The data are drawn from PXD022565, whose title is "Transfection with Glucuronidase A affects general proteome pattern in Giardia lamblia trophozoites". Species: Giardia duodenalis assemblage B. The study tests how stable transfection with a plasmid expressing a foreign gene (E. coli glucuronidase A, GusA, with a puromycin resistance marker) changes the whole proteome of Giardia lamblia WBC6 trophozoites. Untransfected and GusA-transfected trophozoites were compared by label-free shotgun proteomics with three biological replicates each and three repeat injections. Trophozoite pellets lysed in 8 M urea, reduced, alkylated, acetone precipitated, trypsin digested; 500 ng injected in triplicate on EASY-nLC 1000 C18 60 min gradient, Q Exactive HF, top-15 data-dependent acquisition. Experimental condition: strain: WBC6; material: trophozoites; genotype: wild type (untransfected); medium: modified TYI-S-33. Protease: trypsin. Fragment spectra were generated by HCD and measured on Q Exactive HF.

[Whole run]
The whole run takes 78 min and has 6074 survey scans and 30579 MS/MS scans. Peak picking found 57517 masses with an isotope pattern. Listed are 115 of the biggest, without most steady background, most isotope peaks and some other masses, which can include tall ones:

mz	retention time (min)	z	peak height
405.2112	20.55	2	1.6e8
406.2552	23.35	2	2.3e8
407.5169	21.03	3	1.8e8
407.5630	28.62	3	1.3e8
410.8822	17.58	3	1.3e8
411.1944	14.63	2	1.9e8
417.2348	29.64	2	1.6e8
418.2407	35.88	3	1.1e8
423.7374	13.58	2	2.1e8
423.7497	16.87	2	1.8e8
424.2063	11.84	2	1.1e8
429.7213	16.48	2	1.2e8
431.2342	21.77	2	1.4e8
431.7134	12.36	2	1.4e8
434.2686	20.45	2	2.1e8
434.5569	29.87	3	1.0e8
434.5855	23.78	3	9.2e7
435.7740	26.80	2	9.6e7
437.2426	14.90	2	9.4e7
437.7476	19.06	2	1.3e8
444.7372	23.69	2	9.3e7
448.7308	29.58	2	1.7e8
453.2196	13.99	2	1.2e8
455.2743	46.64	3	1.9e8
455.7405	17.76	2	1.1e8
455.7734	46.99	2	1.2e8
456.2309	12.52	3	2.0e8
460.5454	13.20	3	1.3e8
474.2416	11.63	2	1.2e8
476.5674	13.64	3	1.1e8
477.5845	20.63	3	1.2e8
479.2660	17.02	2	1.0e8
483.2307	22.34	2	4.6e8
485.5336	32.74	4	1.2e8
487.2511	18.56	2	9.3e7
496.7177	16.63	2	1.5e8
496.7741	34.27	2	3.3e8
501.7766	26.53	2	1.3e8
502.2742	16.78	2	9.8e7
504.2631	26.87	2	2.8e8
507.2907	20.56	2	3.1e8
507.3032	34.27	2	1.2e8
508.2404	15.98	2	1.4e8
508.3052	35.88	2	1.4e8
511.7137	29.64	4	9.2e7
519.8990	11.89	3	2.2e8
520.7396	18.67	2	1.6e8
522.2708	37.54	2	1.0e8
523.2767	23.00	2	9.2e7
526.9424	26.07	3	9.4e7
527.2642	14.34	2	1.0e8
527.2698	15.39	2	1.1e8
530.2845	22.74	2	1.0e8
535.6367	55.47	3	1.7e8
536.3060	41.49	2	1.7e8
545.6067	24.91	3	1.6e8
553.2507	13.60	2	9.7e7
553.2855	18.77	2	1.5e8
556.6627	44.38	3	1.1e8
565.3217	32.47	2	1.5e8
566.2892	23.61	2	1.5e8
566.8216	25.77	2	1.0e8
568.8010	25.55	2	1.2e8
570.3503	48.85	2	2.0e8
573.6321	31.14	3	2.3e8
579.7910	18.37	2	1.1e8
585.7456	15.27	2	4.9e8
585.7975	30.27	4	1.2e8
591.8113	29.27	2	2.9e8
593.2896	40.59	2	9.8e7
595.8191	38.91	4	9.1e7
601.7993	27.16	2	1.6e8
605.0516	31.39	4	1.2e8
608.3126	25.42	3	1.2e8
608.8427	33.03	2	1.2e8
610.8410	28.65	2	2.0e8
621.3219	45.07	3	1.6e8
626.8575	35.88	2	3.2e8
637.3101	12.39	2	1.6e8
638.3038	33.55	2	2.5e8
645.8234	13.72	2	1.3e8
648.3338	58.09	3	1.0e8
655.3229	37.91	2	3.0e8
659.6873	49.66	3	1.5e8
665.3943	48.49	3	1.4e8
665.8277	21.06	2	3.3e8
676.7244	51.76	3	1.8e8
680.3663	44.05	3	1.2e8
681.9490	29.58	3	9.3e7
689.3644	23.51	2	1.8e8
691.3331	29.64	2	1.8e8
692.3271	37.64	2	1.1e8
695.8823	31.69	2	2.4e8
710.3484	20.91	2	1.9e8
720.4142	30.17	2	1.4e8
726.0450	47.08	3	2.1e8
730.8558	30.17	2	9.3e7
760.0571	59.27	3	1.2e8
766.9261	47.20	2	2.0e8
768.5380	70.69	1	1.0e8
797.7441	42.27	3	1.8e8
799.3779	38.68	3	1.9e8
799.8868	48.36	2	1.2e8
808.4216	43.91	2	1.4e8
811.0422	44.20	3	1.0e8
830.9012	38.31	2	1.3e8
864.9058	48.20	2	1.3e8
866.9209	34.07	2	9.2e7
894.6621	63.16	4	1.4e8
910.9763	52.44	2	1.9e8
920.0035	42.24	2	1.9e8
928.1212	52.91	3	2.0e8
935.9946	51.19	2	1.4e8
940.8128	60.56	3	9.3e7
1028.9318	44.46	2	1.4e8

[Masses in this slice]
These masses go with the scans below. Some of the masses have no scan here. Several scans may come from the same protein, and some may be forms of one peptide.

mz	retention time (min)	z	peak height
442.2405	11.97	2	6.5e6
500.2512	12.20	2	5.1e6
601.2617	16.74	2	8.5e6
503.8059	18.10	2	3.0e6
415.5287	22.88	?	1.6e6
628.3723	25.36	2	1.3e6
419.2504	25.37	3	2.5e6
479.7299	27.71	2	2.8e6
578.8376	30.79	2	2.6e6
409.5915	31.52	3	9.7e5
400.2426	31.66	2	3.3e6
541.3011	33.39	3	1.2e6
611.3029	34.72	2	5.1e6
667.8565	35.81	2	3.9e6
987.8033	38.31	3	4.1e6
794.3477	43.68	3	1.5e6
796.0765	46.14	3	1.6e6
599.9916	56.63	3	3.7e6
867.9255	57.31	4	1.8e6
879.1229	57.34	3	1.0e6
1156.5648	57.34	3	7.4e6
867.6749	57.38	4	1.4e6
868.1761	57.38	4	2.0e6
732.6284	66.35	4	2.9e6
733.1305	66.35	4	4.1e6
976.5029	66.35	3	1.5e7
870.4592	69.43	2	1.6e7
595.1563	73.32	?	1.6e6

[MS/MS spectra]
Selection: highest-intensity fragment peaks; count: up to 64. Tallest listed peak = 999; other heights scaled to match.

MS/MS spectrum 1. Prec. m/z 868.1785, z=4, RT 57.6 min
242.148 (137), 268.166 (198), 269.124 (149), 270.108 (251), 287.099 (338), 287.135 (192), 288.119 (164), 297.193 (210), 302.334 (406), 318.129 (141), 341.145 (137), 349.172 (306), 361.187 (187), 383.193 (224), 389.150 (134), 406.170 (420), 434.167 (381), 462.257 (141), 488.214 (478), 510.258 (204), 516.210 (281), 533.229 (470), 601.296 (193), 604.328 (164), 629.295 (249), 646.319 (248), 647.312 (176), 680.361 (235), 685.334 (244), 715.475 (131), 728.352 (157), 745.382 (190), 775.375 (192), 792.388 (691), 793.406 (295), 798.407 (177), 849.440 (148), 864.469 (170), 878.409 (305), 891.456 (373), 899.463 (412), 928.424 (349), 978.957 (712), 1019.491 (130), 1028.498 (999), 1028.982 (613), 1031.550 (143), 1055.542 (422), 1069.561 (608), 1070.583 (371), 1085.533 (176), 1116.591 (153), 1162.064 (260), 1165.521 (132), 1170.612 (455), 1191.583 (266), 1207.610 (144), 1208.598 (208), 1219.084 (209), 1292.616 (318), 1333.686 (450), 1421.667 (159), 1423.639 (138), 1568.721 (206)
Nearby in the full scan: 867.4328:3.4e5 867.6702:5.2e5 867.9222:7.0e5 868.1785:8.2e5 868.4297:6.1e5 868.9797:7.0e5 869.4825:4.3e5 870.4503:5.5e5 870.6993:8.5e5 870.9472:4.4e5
Top hit: GDNFVIVTNAGGPGIVTTDAFETYHVGMAALSDK via the M+2 peak
Assignment confidence: fairly confident
Fragment matches: y19^2 at 1028.498; y18^2 at 978.957; y8 at 792.388; b5 at 533.229; a4 at 406.170; b4 at 434.167; y9 at 891.456; y17^2 at 928.424; b3 at 287.099; y12 at 1292.616; y3 at 349.172; b5-NH3 at 516.210; y11 at 1191.583; y22^2 at 1162.064; int TDA-H2O at 270.108; b6-NH3 at 629.295; b6 at 646.319; y24^2 at 1219.084; y14 at 1568.721; int PGI at 268.166; int TNA at 287.135; y8-NH3 at 775.375; b7 at 745.382; int NFV at 361.187; y6 at 604.328; int TDA at 288.119; y13 at 1421.667; b7-NH3 at 728.352; int GGPG at 269.124; y4 at 462.257; int TTD at 318.129; y19-H2O^2 at 1019.491

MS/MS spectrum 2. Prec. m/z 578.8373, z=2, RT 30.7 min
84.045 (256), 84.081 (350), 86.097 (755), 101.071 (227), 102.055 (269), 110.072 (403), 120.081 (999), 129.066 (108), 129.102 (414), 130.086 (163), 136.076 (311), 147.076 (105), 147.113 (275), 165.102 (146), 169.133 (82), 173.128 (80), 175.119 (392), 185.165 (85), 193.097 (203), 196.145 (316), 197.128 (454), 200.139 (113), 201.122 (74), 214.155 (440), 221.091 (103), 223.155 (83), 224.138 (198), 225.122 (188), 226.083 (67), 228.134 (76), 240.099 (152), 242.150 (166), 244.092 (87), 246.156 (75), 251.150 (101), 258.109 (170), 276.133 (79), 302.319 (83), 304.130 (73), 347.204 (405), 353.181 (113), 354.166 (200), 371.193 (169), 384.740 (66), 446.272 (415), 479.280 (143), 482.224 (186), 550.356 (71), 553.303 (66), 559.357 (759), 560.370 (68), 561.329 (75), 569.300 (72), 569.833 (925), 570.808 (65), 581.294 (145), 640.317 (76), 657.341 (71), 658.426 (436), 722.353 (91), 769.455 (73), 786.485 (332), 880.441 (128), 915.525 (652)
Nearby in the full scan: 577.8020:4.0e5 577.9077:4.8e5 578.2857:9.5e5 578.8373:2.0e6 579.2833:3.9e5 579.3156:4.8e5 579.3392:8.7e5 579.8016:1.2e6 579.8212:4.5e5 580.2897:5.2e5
Top hit: QLEQVLVTAR
Assignment confidence: confident
Fragment matches: precursor-H2O^2 at 569.833; y5 at 559.357; Imm-L/I at 86.097; y8 at 915.525; a2 at 214.155; y6 at 658.426; y4 at 446.272; y3 at 347.204; y1 at 175.119; y7 at 786.485; Imm-E at 102.055; Imm-E-H2O at 84.045; a1 at 101.071; b3-NH3 at 354.166; b2-H2O at 224.138; b2-NH3 at 225.122; b4-NH3 at 482.224; int EQ at 258.109; b3 at 371.193; b2 at 242.150; int EQ-H2O at 240.099; b5-NH3 at 581.294; b3-H2O at 353.181; int QV-CO at 200.139; int VT-CO at 173.128; int QV at 228.134; y2 at 246.156; int VT at 201.122; y7-NH3 at 769.455; y7-H2O^2 at 384.740

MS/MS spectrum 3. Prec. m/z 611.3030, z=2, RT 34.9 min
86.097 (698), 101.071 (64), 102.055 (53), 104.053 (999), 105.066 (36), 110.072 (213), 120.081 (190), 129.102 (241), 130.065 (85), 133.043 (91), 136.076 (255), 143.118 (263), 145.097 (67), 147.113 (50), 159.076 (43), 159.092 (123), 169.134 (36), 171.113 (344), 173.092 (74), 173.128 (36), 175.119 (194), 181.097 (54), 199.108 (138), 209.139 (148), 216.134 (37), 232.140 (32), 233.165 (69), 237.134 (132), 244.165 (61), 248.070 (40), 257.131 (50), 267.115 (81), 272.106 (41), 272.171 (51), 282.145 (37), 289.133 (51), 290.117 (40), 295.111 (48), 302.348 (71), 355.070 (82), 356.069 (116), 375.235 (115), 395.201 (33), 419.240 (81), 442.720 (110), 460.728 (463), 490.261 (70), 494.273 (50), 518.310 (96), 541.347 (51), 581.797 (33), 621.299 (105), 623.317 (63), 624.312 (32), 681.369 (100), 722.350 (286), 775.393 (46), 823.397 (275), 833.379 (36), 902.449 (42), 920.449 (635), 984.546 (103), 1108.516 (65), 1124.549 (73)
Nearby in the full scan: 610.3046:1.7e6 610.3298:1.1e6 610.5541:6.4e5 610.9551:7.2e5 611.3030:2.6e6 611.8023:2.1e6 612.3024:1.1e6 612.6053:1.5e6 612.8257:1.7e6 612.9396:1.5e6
Top hit: LGMPTTMDSIR
Assignment confidence: confident
Fragment matches: Imm-M at 104.053; Imm-L/I at 86.097; y8 at 920.449; y8^2 at 460.728; b2 at 171.113; y6 at 722.350; y7 at 823.397; a2 at 143.118; y1 at 175.119; int PT at 199.108; y3 at 375.235; y5 at 621.299; y4 at 490.261; y10 at 1108.516; int PT-H2O at 181.097

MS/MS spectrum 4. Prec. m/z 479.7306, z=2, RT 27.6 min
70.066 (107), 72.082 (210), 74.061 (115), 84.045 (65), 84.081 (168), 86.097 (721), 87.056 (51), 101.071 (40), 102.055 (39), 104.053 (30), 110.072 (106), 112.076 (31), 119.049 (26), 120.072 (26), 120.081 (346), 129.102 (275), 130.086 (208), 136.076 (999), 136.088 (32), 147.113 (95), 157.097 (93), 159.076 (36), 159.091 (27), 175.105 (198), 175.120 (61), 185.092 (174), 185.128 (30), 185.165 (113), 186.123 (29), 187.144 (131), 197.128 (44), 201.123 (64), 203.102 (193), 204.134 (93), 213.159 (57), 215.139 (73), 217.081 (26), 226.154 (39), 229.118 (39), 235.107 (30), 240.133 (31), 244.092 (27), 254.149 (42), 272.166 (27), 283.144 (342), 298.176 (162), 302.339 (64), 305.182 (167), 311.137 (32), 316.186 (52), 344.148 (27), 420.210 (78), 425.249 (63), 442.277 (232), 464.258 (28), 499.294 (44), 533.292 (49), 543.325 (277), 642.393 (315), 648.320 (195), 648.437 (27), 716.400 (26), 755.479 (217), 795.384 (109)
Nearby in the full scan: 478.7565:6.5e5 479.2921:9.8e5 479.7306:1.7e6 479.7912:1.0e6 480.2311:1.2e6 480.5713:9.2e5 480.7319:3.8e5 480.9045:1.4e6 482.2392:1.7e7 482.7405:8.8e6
Top hit: YFDIDTGK
Assignment confidence: confident
Fragment matches: Imm-Y at 136.076; Imm-L/I at 86.097; Imm-F at 120.081; a2 at 283.144; y1-H2O at 129.102; y1-NH3 at 130.086; y6 at 648.320; Imm-K-NH3 at 84.081; y3 at 305.182; Imm-T at 74.061; y7 at 795.384; y1 at 147.113; y2 at 204.134; y4 at 420.210; int DI-CO at 201.123; y5 at 533.292; int DI at 229.118; int TG at 159.076; b2 at 311.137; y2-H2O at 186.123; int DID at 344.148; int DT at 217.081
Likely interfering peptide: TTLVTPGLR (2+), giving y1 at 175.120; b2 at 203.102; b3 at 316.186; y4 at 442.277; y5 at 543.325; y6 at 642.393; y7 at 755.479

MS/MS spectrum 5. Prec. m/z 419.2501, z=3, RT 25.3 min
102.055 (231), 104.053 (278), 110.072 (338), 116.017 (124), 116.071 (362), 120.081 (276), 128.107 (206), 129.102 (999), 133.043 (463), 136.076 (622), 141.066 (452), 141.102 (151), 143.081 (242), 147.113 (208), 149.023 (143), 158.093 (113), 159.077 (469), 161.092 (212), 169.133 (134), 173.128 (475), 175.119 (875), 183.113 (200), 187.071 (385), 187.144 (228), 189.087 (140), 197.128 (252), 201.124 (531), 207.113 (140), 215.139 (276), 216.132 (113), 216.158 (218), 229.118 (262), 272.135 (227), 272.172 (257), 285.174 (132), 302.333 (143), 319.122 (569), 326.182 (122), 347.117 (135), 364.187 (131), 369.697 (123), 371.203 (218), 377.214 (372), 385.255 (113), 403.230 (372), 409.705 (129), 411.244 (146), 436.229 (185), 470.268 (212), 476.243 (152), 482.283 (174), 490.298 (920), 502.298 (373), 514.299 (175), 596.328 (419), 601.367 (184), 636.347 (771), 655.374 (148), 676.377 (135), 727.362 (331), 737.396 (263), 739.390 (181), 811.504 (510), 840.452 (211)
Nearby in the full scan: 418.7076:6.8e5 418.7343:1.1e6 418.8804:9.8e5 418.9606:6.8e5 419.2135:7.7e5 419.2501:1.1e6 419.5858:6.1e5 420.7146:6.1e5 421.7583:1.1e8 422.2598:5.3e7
Top hit: STGAKPIVVLDR
Assignment confidence: confident
Fragment matches: y1 at 175.119; y7 at 811.504; y4 at 502.298; y3 at 403.230; y2-H2O at 272.135; a2 at 161.092; y5 at 601.367; b7 at 655.374; b2 at 189.087; y1-NH3 at 158.093

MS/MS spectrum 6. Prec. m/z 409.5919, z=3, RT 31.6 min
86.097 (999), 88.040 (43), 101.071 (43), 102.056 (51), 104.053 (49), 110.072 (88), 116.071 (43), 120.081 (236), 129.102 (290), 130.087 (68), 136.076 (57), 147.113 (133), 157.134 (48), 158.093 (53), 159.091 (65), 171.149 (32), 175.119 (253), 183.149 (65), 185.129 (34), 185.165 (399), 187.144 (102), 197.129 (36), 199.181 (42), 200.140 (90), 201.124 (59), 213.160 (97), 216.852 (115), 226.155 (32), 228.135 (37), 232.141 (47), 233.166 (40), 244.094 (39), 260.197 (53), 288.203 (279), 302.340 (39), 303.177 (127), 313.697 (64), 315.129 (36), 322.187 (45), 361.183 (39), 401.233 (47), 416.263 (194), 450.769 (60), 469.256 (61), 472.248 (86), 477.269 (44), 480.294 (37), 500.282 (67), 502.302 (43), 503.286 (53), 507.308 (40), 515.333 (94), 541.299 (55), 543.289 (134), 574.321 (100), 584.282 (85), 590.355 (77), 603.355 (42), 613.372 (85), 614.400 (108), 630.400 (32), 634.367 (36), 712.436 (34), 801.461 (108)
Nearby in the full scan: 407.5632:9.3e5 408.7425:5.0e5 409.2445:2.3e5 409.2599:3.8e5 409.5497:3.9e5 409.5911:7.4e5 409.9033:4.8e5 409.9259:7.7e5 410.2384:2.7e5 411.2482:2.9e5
Top hit: SKVNAIVVLAGR
Assignment confidence: confident
Fragment matches: Imm-L/I at 86.097; y1 at 175.119; y4 at 416.263; y3 at 303.177; y6 at 614.400; y5 at 515.333; b6 at 613.372; b5 at 500.282; y1-NH3 at 158.093; y2 at 232.141; b7 at 712.436

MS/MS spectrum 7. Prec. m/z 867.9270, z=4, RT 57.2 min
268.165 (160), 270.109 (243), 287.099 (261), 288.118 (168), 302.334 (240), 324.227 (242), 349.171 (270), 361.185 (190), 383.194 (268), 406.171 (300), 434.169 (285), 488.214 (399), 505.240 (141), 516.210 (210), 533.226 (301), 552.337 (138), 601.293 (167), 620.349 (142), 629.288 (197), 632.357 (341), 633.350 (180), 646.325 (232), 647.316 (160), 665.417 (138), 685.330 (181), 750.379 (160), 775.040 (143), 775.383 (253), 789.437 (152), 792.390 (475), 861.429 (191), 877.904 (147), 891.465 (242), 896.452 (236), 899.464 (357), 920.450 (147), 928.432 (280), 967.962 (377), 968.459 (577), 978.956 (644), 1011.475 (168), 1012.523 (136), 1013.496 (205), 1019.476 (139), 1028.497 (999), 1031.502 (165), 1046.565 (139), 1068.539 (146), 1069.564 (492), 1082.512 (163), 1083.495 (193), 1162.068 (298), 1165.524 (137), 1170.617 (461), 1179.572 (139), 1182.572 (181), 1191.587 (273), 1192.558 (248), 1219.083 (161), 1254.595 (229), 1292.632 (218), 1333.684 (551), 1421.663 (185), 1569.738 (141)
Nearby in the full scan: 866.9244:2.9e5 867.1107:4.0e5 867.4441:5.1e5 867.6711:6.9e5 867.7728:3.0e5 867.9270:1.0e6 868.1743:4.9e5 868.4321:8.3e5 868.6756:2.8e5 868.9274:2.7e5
Top hit: GDNFVIVTNAGGPGIVTTDAFETYHVGMAALSDK via the M+1 peak
Assignment confidence: confident
Fragment matches: y19^2 at 1028.497; y18^2 at 978.956; y8 at 792.390; b5 at 533.226; a4 at 406.171; y22^2 at 1162.068; b4 at 434.169; y17^2 at 928.432; y11 at 1191.587; y3 at 349.171; b3 at 287.099; int TDA-H2O at 270.109; y9 at 891.465; b6 at 646.325; y25^2 at 1254.595; y12 at 1292.632; b5-NH3 at 516.210; b10-H2O at 1013.496; b6-NH3 at 629.288; int NFV at 361.185; y13 at 1421.663; y10-NH3 at 1011.475; int TDA at 288.118; b10 at 1031.502; y24^2 at 1219.083; int PGI at 268.165; y16^2 at 877.904; y22^3 at 775.040; a5 at 505.240; y19-H2O^2 at 1019.476

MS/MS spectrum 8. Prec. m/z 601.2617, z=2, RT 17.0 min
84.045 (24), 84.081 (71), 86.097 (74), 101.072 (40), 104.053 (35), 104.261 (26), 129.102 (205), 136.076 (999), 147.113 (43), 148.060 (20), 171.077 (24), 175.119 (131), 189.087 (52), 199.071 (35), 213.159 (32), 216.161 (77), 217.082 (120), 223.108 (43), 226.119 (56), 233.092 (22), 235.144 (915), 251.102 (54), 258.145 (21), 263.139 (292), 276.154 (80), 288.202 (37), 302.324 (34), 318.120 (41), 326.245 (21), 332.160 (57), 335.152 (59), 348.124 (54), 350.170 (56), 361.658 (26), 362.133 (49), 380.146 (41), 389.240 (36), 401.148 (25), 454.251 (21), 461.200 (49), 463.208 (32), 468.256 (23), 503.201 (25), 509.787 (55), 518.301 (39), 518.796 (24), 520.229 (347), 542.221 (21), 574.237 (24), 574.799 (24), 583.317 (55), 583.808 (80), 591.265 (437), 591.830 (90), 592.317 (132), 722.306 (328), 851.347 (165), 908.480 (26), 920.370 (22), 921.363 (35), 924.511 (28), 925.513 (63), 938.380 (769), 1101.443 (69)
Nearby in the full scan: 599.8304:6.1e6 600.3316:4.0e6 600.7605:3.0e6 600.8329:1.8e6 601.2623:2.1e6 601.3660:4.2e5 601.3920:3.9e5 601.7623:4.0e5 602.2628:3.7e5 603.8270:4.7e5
Top hit: none found
Some peaks fit a peptide that may have been co-isolated: VYSEMAGQC[+57.0215]R (2+), giving y1 at 175.119; b2 at 263.139; y2 at 335.152; b3 at 350.170; y3 at 463.208; y4 at 520.229; y5 at 591.265; y6 at 722.306; y7 at 851.347; y8 at 938.380; y9 at 1101.443

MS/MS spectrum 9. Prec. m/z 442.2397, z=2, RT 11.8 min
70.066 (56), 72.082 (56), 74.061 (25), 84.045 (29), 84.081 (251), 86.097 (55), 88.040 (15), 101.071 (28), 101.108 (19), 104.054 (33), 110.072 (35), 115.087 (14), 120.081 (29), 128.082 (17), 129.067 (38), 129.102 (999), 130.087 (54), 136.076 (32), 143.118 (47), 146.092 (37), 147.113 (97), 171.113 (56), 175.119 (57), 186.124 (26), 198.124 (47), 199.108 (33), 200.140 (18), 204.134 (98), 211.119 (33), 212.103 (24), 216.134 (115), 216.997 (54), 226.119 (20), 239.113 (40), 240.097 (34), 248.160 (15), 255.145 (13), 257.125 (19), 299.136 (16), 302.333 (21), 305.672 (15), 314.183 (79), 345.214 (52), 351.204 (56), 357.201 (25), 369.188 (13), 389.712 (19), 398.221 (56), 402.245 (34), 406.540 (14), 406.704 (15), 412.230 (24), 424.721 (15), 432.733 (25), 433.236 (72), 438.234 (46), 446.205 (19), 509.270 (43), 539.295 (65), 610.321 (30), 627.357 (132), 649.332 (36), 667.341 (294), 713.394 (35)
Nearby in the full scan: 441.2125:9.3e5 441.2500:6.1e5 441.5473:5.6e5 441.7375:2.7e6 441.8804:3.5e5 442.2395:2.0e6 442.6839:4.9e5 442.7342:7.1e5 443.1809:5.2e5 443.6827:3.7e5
Top hit: SKGTASFGK via the M+1 peak
Assignment confidence: fairly confident
Fragment matches: y1-H2O at 129.102; y7 at 667.341; Imm-K-NH3 at 84.081; b2 at 216.134; y2 at 204.134; y1 at 147.113; precursor-H2O^2 13C at 433.236; y8^2 at 398.221; y3 at 351.204; y1-NH3 at 130.087; b2-H2O at 198.124; y4 at 438.234; y5 at 509.270; y7-H2O at 649.332; b2-NH3 at 199.108; y6 at 610.321; Imm-F at 120.081; y2-H2O at 186.124; Imm-T at 74.061; precursor-H2O^2 at 432.733; Imm-K at 101.108; y8-NH3^2 at 389.712

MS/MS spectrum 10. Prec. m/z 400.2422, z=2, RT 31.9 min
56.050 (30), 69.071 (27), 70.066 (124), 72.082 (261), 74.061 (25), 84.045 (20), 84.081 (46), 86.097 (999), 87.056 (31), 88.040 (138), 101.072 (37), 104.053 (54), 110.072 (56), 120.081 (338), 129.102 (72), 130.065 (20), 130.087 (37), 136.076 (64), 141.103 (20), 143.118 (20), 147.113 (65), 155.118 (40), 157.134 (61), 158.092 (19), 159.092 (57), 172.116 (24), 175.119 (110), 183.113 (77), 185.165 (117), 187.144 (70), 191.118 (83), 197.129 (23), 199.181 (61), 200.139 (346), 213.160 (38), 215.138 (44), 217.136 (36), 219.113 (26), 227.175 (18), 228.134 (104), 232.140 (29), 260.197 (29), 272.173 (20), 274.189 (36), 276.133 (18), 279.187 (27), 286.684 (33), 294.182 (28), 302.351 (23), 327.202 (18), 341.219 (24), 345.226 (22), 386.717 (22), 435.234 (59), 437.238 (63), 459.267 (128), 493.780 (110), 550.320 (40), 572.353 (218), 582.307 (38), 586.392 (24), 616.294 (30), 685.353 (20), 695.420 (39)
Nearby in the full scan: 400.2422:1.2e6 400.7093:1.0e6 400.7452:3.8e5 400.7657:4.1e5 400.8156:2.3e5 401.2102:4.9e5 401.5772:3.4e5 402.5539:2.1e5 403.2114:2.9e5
Top hit: NLLNLGR
Assignment confidence: confident
Protein: 20S proteasome alpha subunit 2/c3 (QR46_0632, A0A132NZ18)
Fragment matches: Imm-L/I at 86.097; a2 at 200.139; y5 at 572.353; y4 at 459.267; y1 at 175.119; b2 at 228.134; int LL-CO at 199.181; y5^2 at 286.684; a1 at 87.056; y2 at 232.140; b3 at 341.219; y3 at 345.226; y1-NH3 at 158.092; int LL at 227.175

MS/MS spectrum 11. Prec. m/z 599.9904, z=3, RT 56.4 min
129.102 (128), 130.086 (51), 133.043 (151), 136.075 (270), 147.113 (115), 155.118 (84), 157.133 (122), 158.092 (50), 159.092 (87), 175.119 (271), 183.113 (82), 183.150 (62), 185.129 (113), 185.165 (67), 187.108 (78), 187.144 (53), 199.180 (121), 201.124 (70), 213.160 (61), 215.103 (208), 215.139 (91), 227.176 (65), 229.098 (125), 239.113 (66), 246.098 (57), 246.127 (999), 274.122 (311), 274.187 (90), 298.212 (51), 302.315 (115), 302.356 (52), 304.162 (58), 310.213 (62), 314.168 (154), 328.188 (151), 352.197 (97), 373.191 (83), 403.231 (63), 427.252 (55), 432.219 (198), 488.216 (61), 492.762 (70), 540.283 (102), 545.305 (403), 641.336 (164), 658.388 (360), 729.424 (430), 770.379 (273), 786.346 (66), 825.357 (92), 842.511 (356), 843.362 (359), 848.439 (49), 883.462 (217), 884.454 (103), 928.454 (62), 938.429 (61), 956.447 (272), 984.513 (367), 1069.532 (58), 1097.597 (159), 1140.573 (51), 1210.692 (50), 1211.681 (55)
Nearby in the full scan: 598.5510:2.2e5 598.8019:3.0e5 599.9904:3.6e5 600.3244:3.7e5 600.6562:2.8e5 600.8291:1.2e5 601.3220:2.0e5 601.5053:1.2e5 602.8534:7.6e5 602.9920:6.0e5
Top hit: THLSTMDGILALLQER
Assignment confidence: confident
Protein: Dynein regulatory complex subunit 2 (QR46_2481, A0A132NTV9)
Fragment matches: y6 at 729.424; y4 at 545.305; y5 at 658.388; b8 at 843.362; y7 at 842.511; b9 at 956.447; y1 at 175.119; y3 at 432.219; b5 at 540.283; b3 at 352.197; b8-H2O at 825.357; b2 at 239.113; b7 at 786.346; a9 at 928.454; b9-H2O at 938.429; y2 at 304.162; b10 at 1069.532; int ILA at 298.212; b11 at 1140.573; y1-NH3 at 158.092
Likely interfering peptide: C[+57.0215]LVDVLLTIETHEVR (3+), giving b2 at 274.122; y2 at 274.187; b3 at 373.191; y3 at 403.231; b4 at 488.216; y5 at 641.336; y6 at 770.379; y7 at 883.462; y8 at 984.513; y9 at 1097.597

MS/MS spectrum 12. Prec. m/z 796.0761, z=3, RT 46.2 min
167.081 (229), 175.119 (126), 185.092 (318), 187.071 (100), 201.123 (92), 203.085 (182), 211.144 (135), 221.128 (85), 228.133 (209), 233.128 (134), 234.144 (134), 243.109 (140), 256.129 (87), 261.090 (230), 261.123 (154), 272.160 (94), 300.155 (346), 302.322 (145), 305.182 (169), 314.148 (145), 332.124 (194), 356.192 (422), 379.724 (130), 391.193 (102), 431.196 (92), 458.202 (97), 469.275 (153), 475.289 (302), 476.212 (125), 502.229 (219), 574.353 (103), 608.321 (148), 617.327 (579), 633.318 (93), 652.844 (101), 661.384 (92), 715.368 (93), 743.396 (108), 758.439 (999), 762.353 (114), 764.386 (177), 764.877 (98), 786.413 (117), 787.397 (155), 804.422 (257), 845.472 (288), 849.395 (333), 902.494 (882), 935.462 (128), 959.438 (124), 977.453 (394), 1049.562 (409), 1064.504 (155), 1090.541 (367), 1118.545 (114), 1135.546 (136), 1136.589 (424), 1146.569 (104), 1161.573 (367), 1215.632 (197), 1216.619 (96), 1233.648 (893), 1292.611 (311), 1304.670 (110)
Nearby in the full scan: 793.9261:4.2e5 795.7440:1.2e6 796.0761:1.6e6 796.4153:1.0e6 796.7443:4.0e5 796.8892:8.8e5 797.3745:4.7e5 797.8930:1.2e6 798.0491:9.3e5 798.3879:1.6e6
Top hit: LNQITYAM[+15.9949]EAPSFGSPSVGLASK via the M+2 peak
Assignment confidence: fairly confident
Fragment matches: y8 at 758.439; y13 at 1233.648; y10 at 902.494; y13^2 at 617.327; y12 at 1136.589; b3 at 356.192; y11 at 1049.562; int PS at 185.092; y5 at 475.289; y9 at 845.472; b7 at 804.422; int PS-H2O at 167.081; b2 at 228.133; y13-H2O at 1215.632; y3 at 305.182; b7-NH3 at 787.397; b4 at 469.275; y13-H2O^2 at 608.321; int NQ at 243.109; y2 at 234.144; y8^2 at 379.724; int PSFGS at 476.212; b7-H2O at 786.413; y14 at 1304.670; y6 at 574.353; y14^2 at 652.844; y13-NH3 at 1216.619; int LAS at 272.160; b6-H2O at 715.368; y4-NH3^2 at 201.123; y7 at 661.384; int APS at 256.129

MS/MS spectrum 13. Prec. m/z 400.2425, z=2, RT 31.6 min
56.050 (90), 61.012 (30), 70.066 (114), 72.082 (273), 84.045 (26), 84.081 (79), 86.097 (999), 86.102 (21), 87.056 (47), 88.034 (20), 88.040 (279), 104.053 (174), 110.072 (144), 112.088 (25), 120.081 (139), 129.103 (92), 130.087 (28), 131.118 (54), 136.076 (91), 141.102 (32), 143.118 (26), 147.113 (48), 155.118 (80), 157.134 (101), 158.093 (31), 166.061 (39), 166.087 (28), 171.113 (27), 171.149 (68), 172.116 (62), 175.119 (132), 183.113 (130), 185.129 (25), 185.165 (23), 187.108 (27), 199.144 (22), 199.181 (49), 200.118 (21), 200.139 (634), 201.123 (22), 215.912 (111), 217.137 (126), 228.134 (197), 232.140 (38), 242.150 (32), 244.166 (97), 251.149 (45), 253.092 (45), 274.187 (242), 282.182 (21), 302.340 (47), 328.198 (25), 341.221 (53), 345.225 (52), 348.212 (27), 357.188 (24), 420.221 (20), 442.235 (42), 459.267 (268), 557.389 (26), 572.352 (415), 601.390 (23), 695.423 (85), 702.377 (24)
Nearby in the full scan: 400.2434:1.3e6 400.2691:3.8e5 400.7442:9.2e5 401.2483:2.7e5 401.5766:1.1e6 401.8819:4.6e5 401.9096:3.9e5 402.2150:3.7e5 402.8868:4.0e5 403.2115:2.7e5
The same precursor as scan 10 and at about the same time. The peaks in common include that scan's b2, b3, y1, y2, y3, y4 and y5.
Top hit: NLLNLGR
Assignment confidence: confident
Protein: 20S proteasome alpha subunit 2/c3 (QR46_0632, A0A132NZ18)
Fragment matches: Imm-L/I at 86.097; a2 at 200.139; y5 at 572.352; y4 at 459.267; b2 at 228.134; y1 at 175.119; b3 at 341.221; y3 at 345.225; a1 at 87.056; y2 at 232.140; y1-NH3 at 158.093; int LG at 171.113; int LG-CO at 143.118; Imm-R-NH3 at 112.088; y3-NH3 at 328.198

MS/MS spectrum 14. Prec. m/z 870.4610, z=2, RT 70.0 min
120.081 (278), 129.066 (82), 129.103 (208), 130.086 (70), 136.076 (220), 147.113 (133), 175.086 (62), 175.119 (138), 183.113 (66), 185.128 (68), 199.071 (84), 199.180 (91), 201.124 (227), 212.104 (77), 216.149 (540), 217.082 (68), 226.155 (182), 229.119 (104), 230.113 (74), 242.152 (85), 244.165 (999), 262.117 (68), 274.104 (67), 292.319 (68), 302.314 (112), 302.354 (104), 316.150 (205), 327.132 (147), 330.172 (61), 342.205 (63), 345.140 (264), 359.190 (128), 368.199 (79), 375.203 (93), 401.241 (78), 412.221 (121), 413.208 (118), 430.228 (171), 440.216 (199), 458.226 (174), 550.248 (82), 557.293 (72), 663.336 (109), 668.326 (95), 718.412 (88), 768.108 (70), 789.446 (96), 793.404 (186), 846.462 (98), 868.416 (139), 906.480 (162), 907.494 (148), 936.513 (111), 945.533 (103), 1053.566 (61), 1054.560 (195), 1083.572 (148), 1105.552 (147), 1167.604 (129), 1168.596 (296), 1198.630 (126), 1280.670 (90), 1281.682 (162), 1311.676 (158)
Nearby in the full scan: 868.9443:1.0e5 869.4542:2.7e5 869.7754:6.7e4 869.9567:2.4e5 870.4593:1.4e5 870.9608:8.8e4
Top hit: ISDILDFFLDLSSVR
Assignment confidence: fairly confident
Protein: Uncharacterized protein (QR46_1224, A0A132NXE5)
Fragment matches: Imm-F at 120.081; b2 at 201.124; b3 at 316.150; y11 at 1311.676; y9 at 1083.572; y1 at 175.119; y8 at 936.513; y7 at 789.446; b2-H2O at 183.113

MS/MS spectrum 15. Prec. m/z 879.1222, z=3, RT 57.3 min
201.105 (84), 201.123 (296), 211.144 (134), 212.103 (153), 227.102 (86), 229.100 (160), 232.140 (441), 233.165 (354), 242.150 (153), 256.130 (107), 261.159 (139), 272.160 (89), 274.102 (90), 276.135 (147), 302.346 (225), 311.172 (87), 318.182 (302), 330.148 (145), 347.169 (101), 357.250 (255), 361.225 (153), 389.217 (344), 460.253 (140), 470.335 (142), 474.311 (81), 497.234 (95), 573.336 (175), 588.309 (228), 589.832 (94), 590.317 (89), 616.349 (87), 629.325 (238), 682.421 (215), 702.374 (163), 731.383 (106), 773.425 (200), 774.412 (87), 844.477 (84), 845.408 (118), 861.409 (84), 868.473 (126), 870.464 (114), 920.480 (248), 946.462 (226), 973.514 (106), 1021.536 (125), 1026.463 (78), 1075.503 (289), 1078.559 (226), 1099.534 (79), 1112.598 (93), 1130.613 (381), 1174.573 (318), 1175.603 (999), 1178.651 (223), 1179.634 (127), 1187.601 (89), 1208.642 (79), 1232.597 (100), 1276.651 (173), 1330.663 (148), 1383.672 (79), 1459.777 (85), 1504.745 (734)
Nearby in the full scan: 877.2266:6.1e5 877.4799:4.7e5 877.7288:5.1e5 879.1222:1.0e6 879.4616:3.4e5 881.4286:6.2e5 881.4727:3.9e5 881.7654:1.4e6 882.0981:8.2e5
Top hit: LFGAIAESNKVPMTPGTFAELLDGR via the M+1 peak
Assignment confidence: confident
Fragment matches: y11 at 1175.603; y14 at 1504.745; y2 at 232.140; b11 at 1130.613; a2 at 233.165; b4 at 389.217; b3 at 318.182; y8 at 920.480; y11^2 at 588.309; y10 at 1078.559; y7 at 773.425; b6 at 573.336; y12 at 1276.651; b7 at 702.374; int PM at 229.100; a4 at 361.225; int GAI at 242.150; int FGA at 276.135; int PMT at 330.148; y4 at 460.253; b2 at 261.159; y9 at 1021.536; int TPG at 256.130; y3 at 347.169; b11-H2O at 1112.598; y23^2 at 1187.601; b14 at 1459.777; int PM-CO at 201.105

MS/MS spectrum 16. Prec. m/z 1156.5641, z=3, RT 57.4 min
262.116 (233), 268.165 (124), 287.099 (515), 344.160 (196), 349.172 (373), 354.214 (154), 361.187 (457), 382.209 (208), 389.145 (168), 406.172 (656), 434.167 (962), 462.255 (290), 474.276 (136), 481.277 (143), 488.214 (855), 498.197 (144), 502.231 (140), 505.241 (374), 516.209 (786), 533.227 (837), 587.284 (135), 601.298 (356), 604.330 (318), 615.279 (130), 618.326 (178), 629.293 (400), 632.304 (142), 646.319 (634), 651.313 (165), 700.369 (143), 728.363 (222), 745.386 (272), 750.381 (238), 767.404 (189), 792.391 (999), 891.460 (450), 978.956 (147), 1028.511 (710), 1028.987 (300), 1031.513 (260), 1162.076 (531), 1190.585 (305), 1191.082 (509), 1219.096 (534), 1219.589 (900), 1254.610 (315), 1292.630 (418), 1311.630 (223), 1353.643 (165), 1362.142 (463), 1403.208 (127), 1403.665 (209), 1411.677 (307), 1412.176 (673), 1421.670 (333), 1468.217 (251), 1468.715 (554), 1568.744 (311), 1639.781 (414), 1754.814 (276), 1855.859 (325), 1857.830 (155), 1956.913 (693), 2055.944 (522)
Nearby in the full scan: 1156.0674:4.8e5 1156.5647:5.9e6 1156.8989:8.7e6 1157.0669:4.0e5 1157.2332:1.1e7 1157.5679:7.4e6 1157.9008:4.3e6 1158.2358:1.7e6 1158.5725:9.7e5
Top hit: GDNFVIVTNAGGPGIVTTDAFETYHVGMAALSDK
Assignment confidence: confident
Fragment matches: y8 at 792.391; b4 at 434.167; y24^2 13C at 1219.589; b5 at 533.227; b5-NH3 at 516.209; y10 at 1028.511; y18 at 1956.913; y28^2 13C at 1412.176; a4 at 406.172; b6 at 646.319; b29^2 13C at 1468.715; y24^2 at 1219.096; y22^2 at 1162.076; y19 at 2055.944; b3 at 287.099; y23^2 13C at 1191.082; y27^2 at 1362.142; int NFV at 361.187; y9 at 891.460; y12 at 1292.630; y15 at 1639.781; b6-NH3 at 629.293; a5 at 505.241; y3 at 349.172; y13 at 1421.670; y17 at 1855.859; y6 at 604.330; y25^2 at 1254.610; y14 at 1568.744; y28^2 at 1411.677; y23^2 at 1190.585; y4 at 462.255; y16 at 1754.814; b7 at 745.386; b10 at 1031.513; b29^2 at 1468.217; y26^2 at 1311.630; b7-NH3 at 728.363; y13-H2O at 1403.665; a6 at 618.326; y27-NH3^2 at 1353.643; y18^2 at 978.956; y11-H2O^2 at 587.284; int PGI at 268.165

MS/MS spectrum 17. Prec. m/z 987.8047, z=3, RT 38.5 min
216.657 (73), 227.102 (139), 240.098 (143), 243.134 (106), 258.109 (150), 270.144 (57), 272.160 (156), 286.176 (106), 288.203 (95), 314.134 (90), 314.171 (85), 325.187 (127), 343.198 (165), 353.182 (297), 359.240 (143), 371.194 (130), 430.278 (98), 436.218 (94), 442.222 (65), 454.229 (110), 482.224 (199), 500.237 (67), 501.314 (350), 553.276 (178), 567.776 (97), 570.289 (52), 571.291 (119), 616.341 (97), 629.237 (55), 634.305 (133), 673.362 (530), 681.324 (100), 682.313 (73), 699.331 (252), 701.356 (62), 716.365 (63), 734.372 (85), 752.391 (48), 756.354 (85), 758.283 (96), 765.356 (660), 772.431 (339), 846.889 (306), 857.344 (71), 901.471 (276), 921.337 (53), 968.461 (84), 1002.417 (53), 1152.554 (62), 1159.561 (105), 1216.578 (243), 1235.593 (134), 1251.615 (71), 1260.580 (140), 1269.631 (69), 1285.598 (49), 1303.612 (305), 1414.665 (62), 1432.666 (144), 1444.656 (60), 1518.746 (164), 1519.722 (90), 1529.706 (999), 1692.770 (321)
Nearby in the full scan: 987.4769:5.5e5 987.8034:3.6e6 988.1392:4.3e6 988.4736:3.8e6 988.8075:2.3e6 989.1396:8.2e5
Top hit: TVAAVSVDDDGIYHPSVPAGYEESAANVK
Assignment confidence: tentative
Fragment matches: b4 at 343.198; y15 at 1518.746; b3 at 272.160; y24^2 at 1260.580; y12 at 1235.593; b4-H2O at 325.187

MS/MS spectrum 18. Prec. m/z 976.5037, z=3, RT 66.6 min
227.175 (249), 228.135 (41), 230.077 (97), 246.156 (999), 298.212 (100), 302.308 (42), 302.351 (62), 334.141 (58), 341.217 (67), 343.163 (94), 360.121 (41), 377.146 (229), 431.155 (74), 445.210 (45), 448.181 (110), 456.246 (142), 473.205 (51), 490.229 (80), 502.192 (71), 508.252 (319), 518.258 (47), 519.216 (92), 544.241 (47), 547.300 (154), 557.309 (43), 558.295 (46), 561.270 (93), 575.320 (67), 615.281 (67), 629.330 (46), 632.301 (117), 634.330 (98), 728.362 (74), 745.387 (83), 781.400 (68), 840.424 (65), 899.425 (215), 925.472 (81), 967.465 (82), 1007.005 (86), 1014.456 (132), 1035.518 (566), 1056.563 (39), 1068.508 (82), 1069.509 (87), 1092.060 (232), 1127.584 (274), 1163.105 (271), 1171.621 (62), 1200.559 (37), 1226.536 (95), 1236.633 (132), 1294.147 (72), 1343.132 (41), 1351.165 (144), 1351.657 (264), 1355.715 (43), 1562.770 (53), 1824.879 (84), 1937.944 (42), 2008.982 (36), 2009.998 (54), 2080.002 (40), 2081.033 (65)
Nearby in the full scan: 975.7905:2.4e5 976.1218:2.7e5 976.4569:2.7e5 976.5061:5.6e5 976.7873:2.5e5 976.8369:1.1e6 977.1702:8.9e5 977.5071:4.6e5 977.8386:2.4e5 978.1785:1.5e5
Top hit: LINDFAAIGYGLLAIRPDDYLDFDAR
Assignment confidence: confident
Fragment matches: y2 at 246.156; y18^2 at 1035.518; y4 at 508.252; y20^2 at 1127.584; y21^2 at 1163.105; y24^2 13C at 1351.657; b2 at 227.175; y19^2 at 1092.060; int NDF at 377.146; y7 at 899.425; y24^2 at 1351.165; b4 at 456.246; y8 at 1014.456; y22^2 at 1236.633; int NDFA at 448.181; int LLA at 298.212; int ND at 230.077; y10 at 1226.536; int IND at 343.163; y17^2 at 1007.005; b7 at 745.387; y16^2 at 925.472; int INDF at 490.229; b7-NH3 at 728.362; y23^2 at 1294.147; b3 at 341.217; y14^2 at 840.424; int DFA at 334.141; int IN at 228.135

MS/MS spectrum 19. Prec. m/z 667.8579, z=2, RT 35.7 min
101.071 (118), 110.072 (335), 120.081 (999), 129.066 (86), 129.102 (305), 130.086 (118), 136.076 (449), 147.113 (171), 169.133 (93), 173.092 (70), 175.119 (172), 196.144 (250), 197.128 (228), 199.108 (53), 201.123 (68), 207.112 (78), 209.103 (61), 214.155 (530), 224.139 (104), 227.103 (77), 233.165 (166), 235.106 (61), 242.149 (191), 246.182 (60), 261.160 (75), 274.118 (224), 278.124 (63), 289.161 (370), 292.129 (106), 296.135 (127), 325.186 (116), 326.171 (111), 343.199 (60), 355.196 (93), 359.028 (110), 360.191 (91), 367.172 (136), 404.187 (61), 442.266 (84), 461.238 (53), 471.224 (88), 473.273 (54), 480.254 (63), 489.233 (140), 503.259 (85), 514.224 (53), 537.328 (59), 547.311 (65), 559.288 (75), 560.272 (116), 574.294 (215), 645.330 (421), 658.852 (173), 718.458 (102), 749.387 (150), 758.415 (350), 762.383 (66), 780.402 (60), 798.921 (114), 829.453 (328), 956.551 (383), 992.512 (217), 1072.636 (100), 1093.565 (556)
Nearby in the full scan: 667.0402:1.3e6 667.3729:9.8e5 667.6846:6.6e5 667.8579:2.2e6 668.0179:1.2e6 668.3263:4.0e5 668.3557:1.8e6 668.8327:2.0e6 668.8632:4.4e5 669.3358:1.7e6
Top hit: QITYALAAVDGGR
Assignment confidence: confident
Protein: 20S proteasome alpha subunit 2/c3 (QR46_0632, A0A132NZ18)
Fragment matches: y11 at 1093.565; a2 at 214.155; Imm-Y at 136.076; y7 at 645.330; y3 at 289.161; y8 at 758.415; y9 at 829.453; y10 at 992.512; y6 at 574.294; b2 at 242.149; precursor-H2O^2 at 658.852; y1 at 175.119; b4-NH3 at 489.233; a1 at 101.071; b3-H2O at 325.186; b5-NH3 at 560.272; b3-NH3 at 326.171; b2-H2O at 224.139; y5 at 503.259; int YA-CO at 207.112; b5-H2O at 559.288; y4 at 404.187; int YA at 235.106; b3 at 343.199
Likely interfering peptide: SAHAIQTAFPEKPVYLVK (3+), giving y1 at 147.113; y2 at 246.182; b3 at 296.135; b4 at 367.172; b5 at 480.254; b8 at 780.402; y9 at 1072.636

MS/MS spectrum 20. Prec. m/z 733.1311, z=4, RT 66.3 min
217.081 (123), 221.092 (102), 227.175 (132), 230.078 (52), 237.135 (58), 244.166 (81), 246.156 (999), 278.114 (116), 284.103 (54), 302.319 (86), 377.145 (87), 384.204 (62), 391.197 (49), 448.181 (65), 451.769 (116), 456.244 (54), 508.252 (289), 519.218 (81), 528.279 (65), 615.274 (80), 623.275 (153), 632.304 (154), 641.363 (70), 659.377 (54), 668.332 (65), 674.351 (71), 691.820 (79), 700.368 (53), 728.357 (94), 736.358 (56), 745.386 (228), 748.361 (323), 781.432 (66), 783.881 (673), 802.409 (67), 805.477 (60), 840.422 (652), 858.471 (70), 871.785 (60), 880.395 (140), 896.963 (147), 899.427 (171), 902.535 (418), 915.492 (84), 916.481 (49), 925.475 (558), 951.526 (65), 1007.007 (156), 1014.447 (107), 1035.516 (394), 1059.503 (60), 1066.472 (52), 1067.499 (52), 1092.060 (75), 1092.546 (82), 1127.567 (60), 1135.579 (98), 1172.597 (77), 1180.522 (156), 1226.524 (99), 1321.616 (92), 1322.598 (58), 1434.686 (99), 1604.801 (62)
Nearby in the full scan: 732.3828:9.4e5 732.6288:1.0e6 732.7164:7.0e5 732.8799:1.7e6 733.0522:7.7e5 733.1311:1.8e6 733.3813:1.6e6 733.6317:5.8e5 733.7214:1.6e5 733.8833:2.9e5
Top hit: LINDFAAIGYGLLAIRPDDYLDFDAR via the M+2 peak
Assignment confidence: confident
Fragment matches: y2 at 246.156; y13^2 at 783.881; y14^2 at 840.422; y16^2 at 925.475; y18^2 at 1035.516; y12^2 at 748.361; y4 at 508.252; b7 at 745.386; y7 at 899.427; y17^2 at 1007.007; y5 at 623.275; y15^2 at 896.963; b2 at 227.175; int GYG at 278.114; y8 at 1014.447; int GY at 221.092; y10 at 1226.524; b11 at 1135.579; b7-NH3 at 728.357; int NDF at 377.145; b9 at 915.492; y11^2 at 691.820; y19^2 at 1092.060; b6 at 674.351; b8 at 858.471; int NDFA at 448.181; y20^2 at 1127.567; y6 at 736.358; b4 at 456.244; int ND at 230.078; int IGYG at 391.197

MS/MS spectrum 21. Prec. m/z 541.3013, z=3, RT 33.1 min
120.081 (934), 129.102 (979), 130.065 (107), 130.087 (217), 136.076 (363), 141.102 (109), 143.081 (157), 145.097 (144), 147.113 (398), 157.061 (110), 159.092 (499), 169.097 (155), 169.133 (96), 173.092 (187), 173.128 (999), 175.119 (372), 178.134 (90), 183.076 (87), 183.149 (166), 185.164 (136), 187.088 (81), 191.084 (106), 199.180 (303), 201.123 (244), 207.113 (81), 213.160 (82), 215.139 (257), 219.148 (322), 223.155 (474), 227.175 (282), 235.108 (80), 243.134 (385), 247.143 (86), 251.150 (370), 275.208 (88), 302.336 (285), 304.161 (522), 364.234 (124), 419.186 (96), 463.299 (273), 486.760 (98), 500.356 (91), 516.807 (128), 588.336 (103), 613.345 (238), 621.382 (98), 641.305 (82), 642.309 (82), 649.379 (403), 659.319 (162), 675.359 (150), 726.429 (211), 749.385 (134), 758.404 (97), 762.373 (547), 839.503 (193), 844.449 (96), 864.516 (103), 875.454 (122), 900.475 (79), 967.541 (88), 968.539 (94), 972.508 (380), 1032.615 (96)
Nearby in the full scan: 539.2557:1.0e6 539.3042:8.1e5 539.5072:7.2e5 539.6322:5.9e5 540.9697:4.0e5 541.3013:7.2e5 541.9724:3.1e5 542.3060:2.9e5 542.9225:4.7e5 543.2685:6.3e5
Top hit: HIIVWPISQKDER via the M+1 peak
Assignment confidence: confident
Fragment matches: y6 at 762.373; y2 at 304.161; Imm-W at 159.092; a2 at 223.155; b5 at 649.379; y8 at 972.508; y1 at 175.119; b2 at 251.150; b4 at 463.299; b3 at 364.234; y7 at 875.454; y8^2 at 486.760; a5 at 621.382; y3 at 419.186

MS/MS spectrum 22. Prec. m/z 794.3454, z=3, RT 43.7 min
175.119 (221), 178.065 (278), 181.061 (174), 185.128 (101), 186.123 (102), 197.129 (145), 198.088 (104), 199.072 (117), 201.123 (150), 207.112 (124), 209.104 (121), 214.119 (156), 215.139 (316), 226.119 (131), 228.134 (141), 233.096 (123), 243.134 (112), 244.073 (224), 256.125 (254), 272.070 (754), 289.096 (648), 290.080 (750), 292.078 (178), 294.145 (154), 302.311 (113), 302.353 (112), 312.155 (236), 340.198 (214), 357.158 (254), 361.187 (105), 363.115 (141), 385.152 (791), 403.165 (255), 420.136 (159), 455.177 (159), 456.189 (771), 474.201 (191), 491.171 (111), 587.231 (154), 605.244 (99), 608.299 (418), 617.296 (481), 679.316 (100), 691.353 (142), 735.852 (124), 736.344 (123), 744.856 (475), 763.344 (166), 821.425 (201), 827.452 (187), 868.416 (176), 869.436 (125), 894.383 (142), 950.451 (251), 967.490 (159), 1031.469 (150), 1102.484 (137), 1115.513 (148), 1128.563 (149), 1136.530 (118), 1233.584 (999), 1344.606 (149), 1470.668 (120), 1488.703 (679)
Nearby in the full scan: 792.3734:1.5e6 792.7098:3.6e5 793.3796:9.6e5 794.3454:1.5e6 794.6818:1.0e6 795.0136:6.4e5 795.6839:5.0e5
Top hit: EC[+57.0215]IAMC[+57.0215]QPGTPWENVHMHAL
Assignment confidence: confident
Fragment matches: y10 at 1233.584; b3-H2O at 385.152; b4-H2O at 456.189; b2-H2O at 272.070; b2 at 290.080; y13 at 1488.703; int C[+57.0215]Q at 289.096; y10^2 at 617.296; y13^2 at 744.856; y5 at 608.299; b3 at 403.165; y8 at 950.451; y3 at 340.198; b4 at 474.201; int MC[+57.0215] at 292.078; int MC[+57.0215]Q at 420.136; int NV at 214.119; b5-H2O at 587.231; int AMC[+57.0215] at 363.115; int QP at 226.119; y13-H2O^2 at 735.852; y13-NH3^2 at 736.344; int HA at 209.104; y9 at 1136.530; int AMC[+57.0215]Q at 491.171; int NV-CO at 186.123; y2-H2O at 185.128; b5 at 605.244

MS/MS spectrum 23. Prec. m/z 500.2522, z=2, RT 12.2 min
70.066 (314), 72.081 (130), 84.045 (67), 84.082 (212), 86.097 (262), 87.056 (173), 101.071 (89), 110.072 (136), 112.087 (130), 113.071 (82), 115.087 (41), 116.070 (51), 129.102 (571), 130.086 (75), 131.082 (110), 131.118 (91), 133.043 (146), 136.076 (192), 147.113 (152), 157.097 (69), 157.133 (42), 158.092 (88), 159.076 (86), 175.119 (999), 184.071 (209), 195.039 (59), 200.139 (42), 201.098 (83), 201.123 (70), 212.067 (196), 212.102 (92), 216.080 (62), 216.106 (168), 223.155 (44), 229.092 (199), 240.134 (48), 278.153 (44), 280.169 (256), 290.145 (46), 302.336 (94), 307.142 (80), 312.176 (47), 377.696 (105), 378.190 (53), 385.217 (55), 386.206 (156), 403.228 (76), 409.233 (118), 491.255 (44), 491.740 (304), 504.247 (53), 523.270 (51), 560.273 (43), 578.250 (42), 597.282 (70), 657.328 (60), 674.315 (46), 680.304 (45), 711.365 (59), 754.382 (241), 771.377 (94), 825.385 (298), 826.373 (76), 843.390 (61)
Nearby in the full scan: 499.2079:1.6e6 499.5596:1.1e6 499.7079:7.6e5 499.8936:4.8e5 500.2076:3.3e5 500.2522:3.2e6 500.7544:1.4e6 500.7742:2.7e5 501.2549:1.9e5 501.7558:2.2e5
Top hit: NNPDRLDR
Assignment confidence: confident
Fragment matches: y1 at 175.119; Imm-P at 70.066; precursor-NH3^2 at 491.740; b7 at 825.385; Imm-L/I at 86.097; y4^2 at 280.169; y6-NH3 at 754.382; b2 at 229.092; b2-NH3 at 212.067; a1 at 87.056; y6^2 at 386.206; Imm-R-NH3 at 112.087; y6-NH3^2 at 377.696; int NP at 212.102; y1-NH3 at 158.092; a2 at 201.098; y3 at 403.228; b5 at 597.282; y5-NH3 at 657.328; y3-H2O at 385.217; y2 at 290.145; precursor-H2O^2 at 491.255

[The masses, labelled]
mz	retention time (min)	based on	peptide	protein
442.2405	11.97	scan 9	SKGTASFGK via the M+1 peak	-
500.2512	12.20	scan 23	NNPDRLDR	-
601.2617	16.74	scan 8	unassigned	-
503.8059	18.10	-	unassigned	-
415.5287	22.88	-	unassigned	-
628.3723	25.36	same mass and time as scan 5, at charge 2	STGAKPIVVLDR	-
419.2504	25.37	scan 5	STGAKPIVVLDR	-
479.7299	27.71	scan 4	YFDIDTGK	-
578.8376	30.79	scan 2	QLEQVLVTAR	-
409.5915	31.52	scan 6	SKVNAIVVLAGR	-
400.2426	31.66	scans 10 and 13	NLLNLGR	20S proteasome alpha subunit 2/c3 (A0A132NZ18)
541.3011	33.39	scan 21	HIIVWPISQKDER via the M+1 peak	-
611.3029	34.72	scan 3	LGMPTTMDSIR	-
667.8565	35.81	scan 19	QITYALAAVDGGR	20S proteasome alpha subunit 2/c3 (A0A132NZ18)
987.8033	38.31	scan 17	TVAAVSVDDDGIYHPSVPAGYEESAANVK (uncertain)	-
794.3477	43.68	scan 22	EC[+57.0215]IAMC[+57.0215]QPGTPWENVHMHAL	-
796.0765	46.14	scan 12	LNQITYAM[+15.9949]EAPSFGSPSVGLASK via the M+2 peak	-
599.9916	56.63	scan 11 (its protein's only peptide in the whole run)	THLSTMDGILALLQER	Dynein regulatory complex subunit 2 (A0A132NTV9) (rests on one peptide)
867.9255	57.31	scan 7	GDNFVIVTNAGGPGIVTTDAFETYHVGMAALSDK via the M+1 peak	-
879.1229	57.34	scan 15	LFGAIAESNKVPMTPGTFAELLDGR via the M+1 peak	-
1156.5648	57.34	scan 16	GDNFVIVTNAGGPGIVTTDAFETYHVGMAALSDK	-
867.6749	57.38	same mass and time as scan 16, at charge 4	GDNFVIVTNAGGPGIVTTDAFETYHVGMAALSDK	-
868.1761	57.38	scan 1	GDNFVIVTNAGGPGIVTTDAFETYHVGMAALSDK via the M+2 peak	-
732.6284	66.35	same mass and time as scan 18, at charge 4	LINDFAAIGYGLLAIRPDDYLDFDAR	-
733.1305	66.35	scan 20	LINDFAAIGYGLLAIRPDDYLDFDAR via the M+2 peak	-
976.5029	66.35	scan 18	LINDFAAIGYGLLAIRPDDYLDFDAR	-
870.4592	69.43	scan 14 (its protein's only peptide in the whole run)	ISDILDFFLDLSSVR	Uncharacterized protein (A0A132NXE5) (rests on one peptide)
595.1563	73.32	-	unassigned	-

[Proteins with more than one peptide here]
- Scans 10, 13 and 19: 2 peptides of 20S proteasome alpha subunit 2/c3 (QR46_0632, A0A132NZ18). These scans cover residues 21-33 and 85-91 of its 250 residues.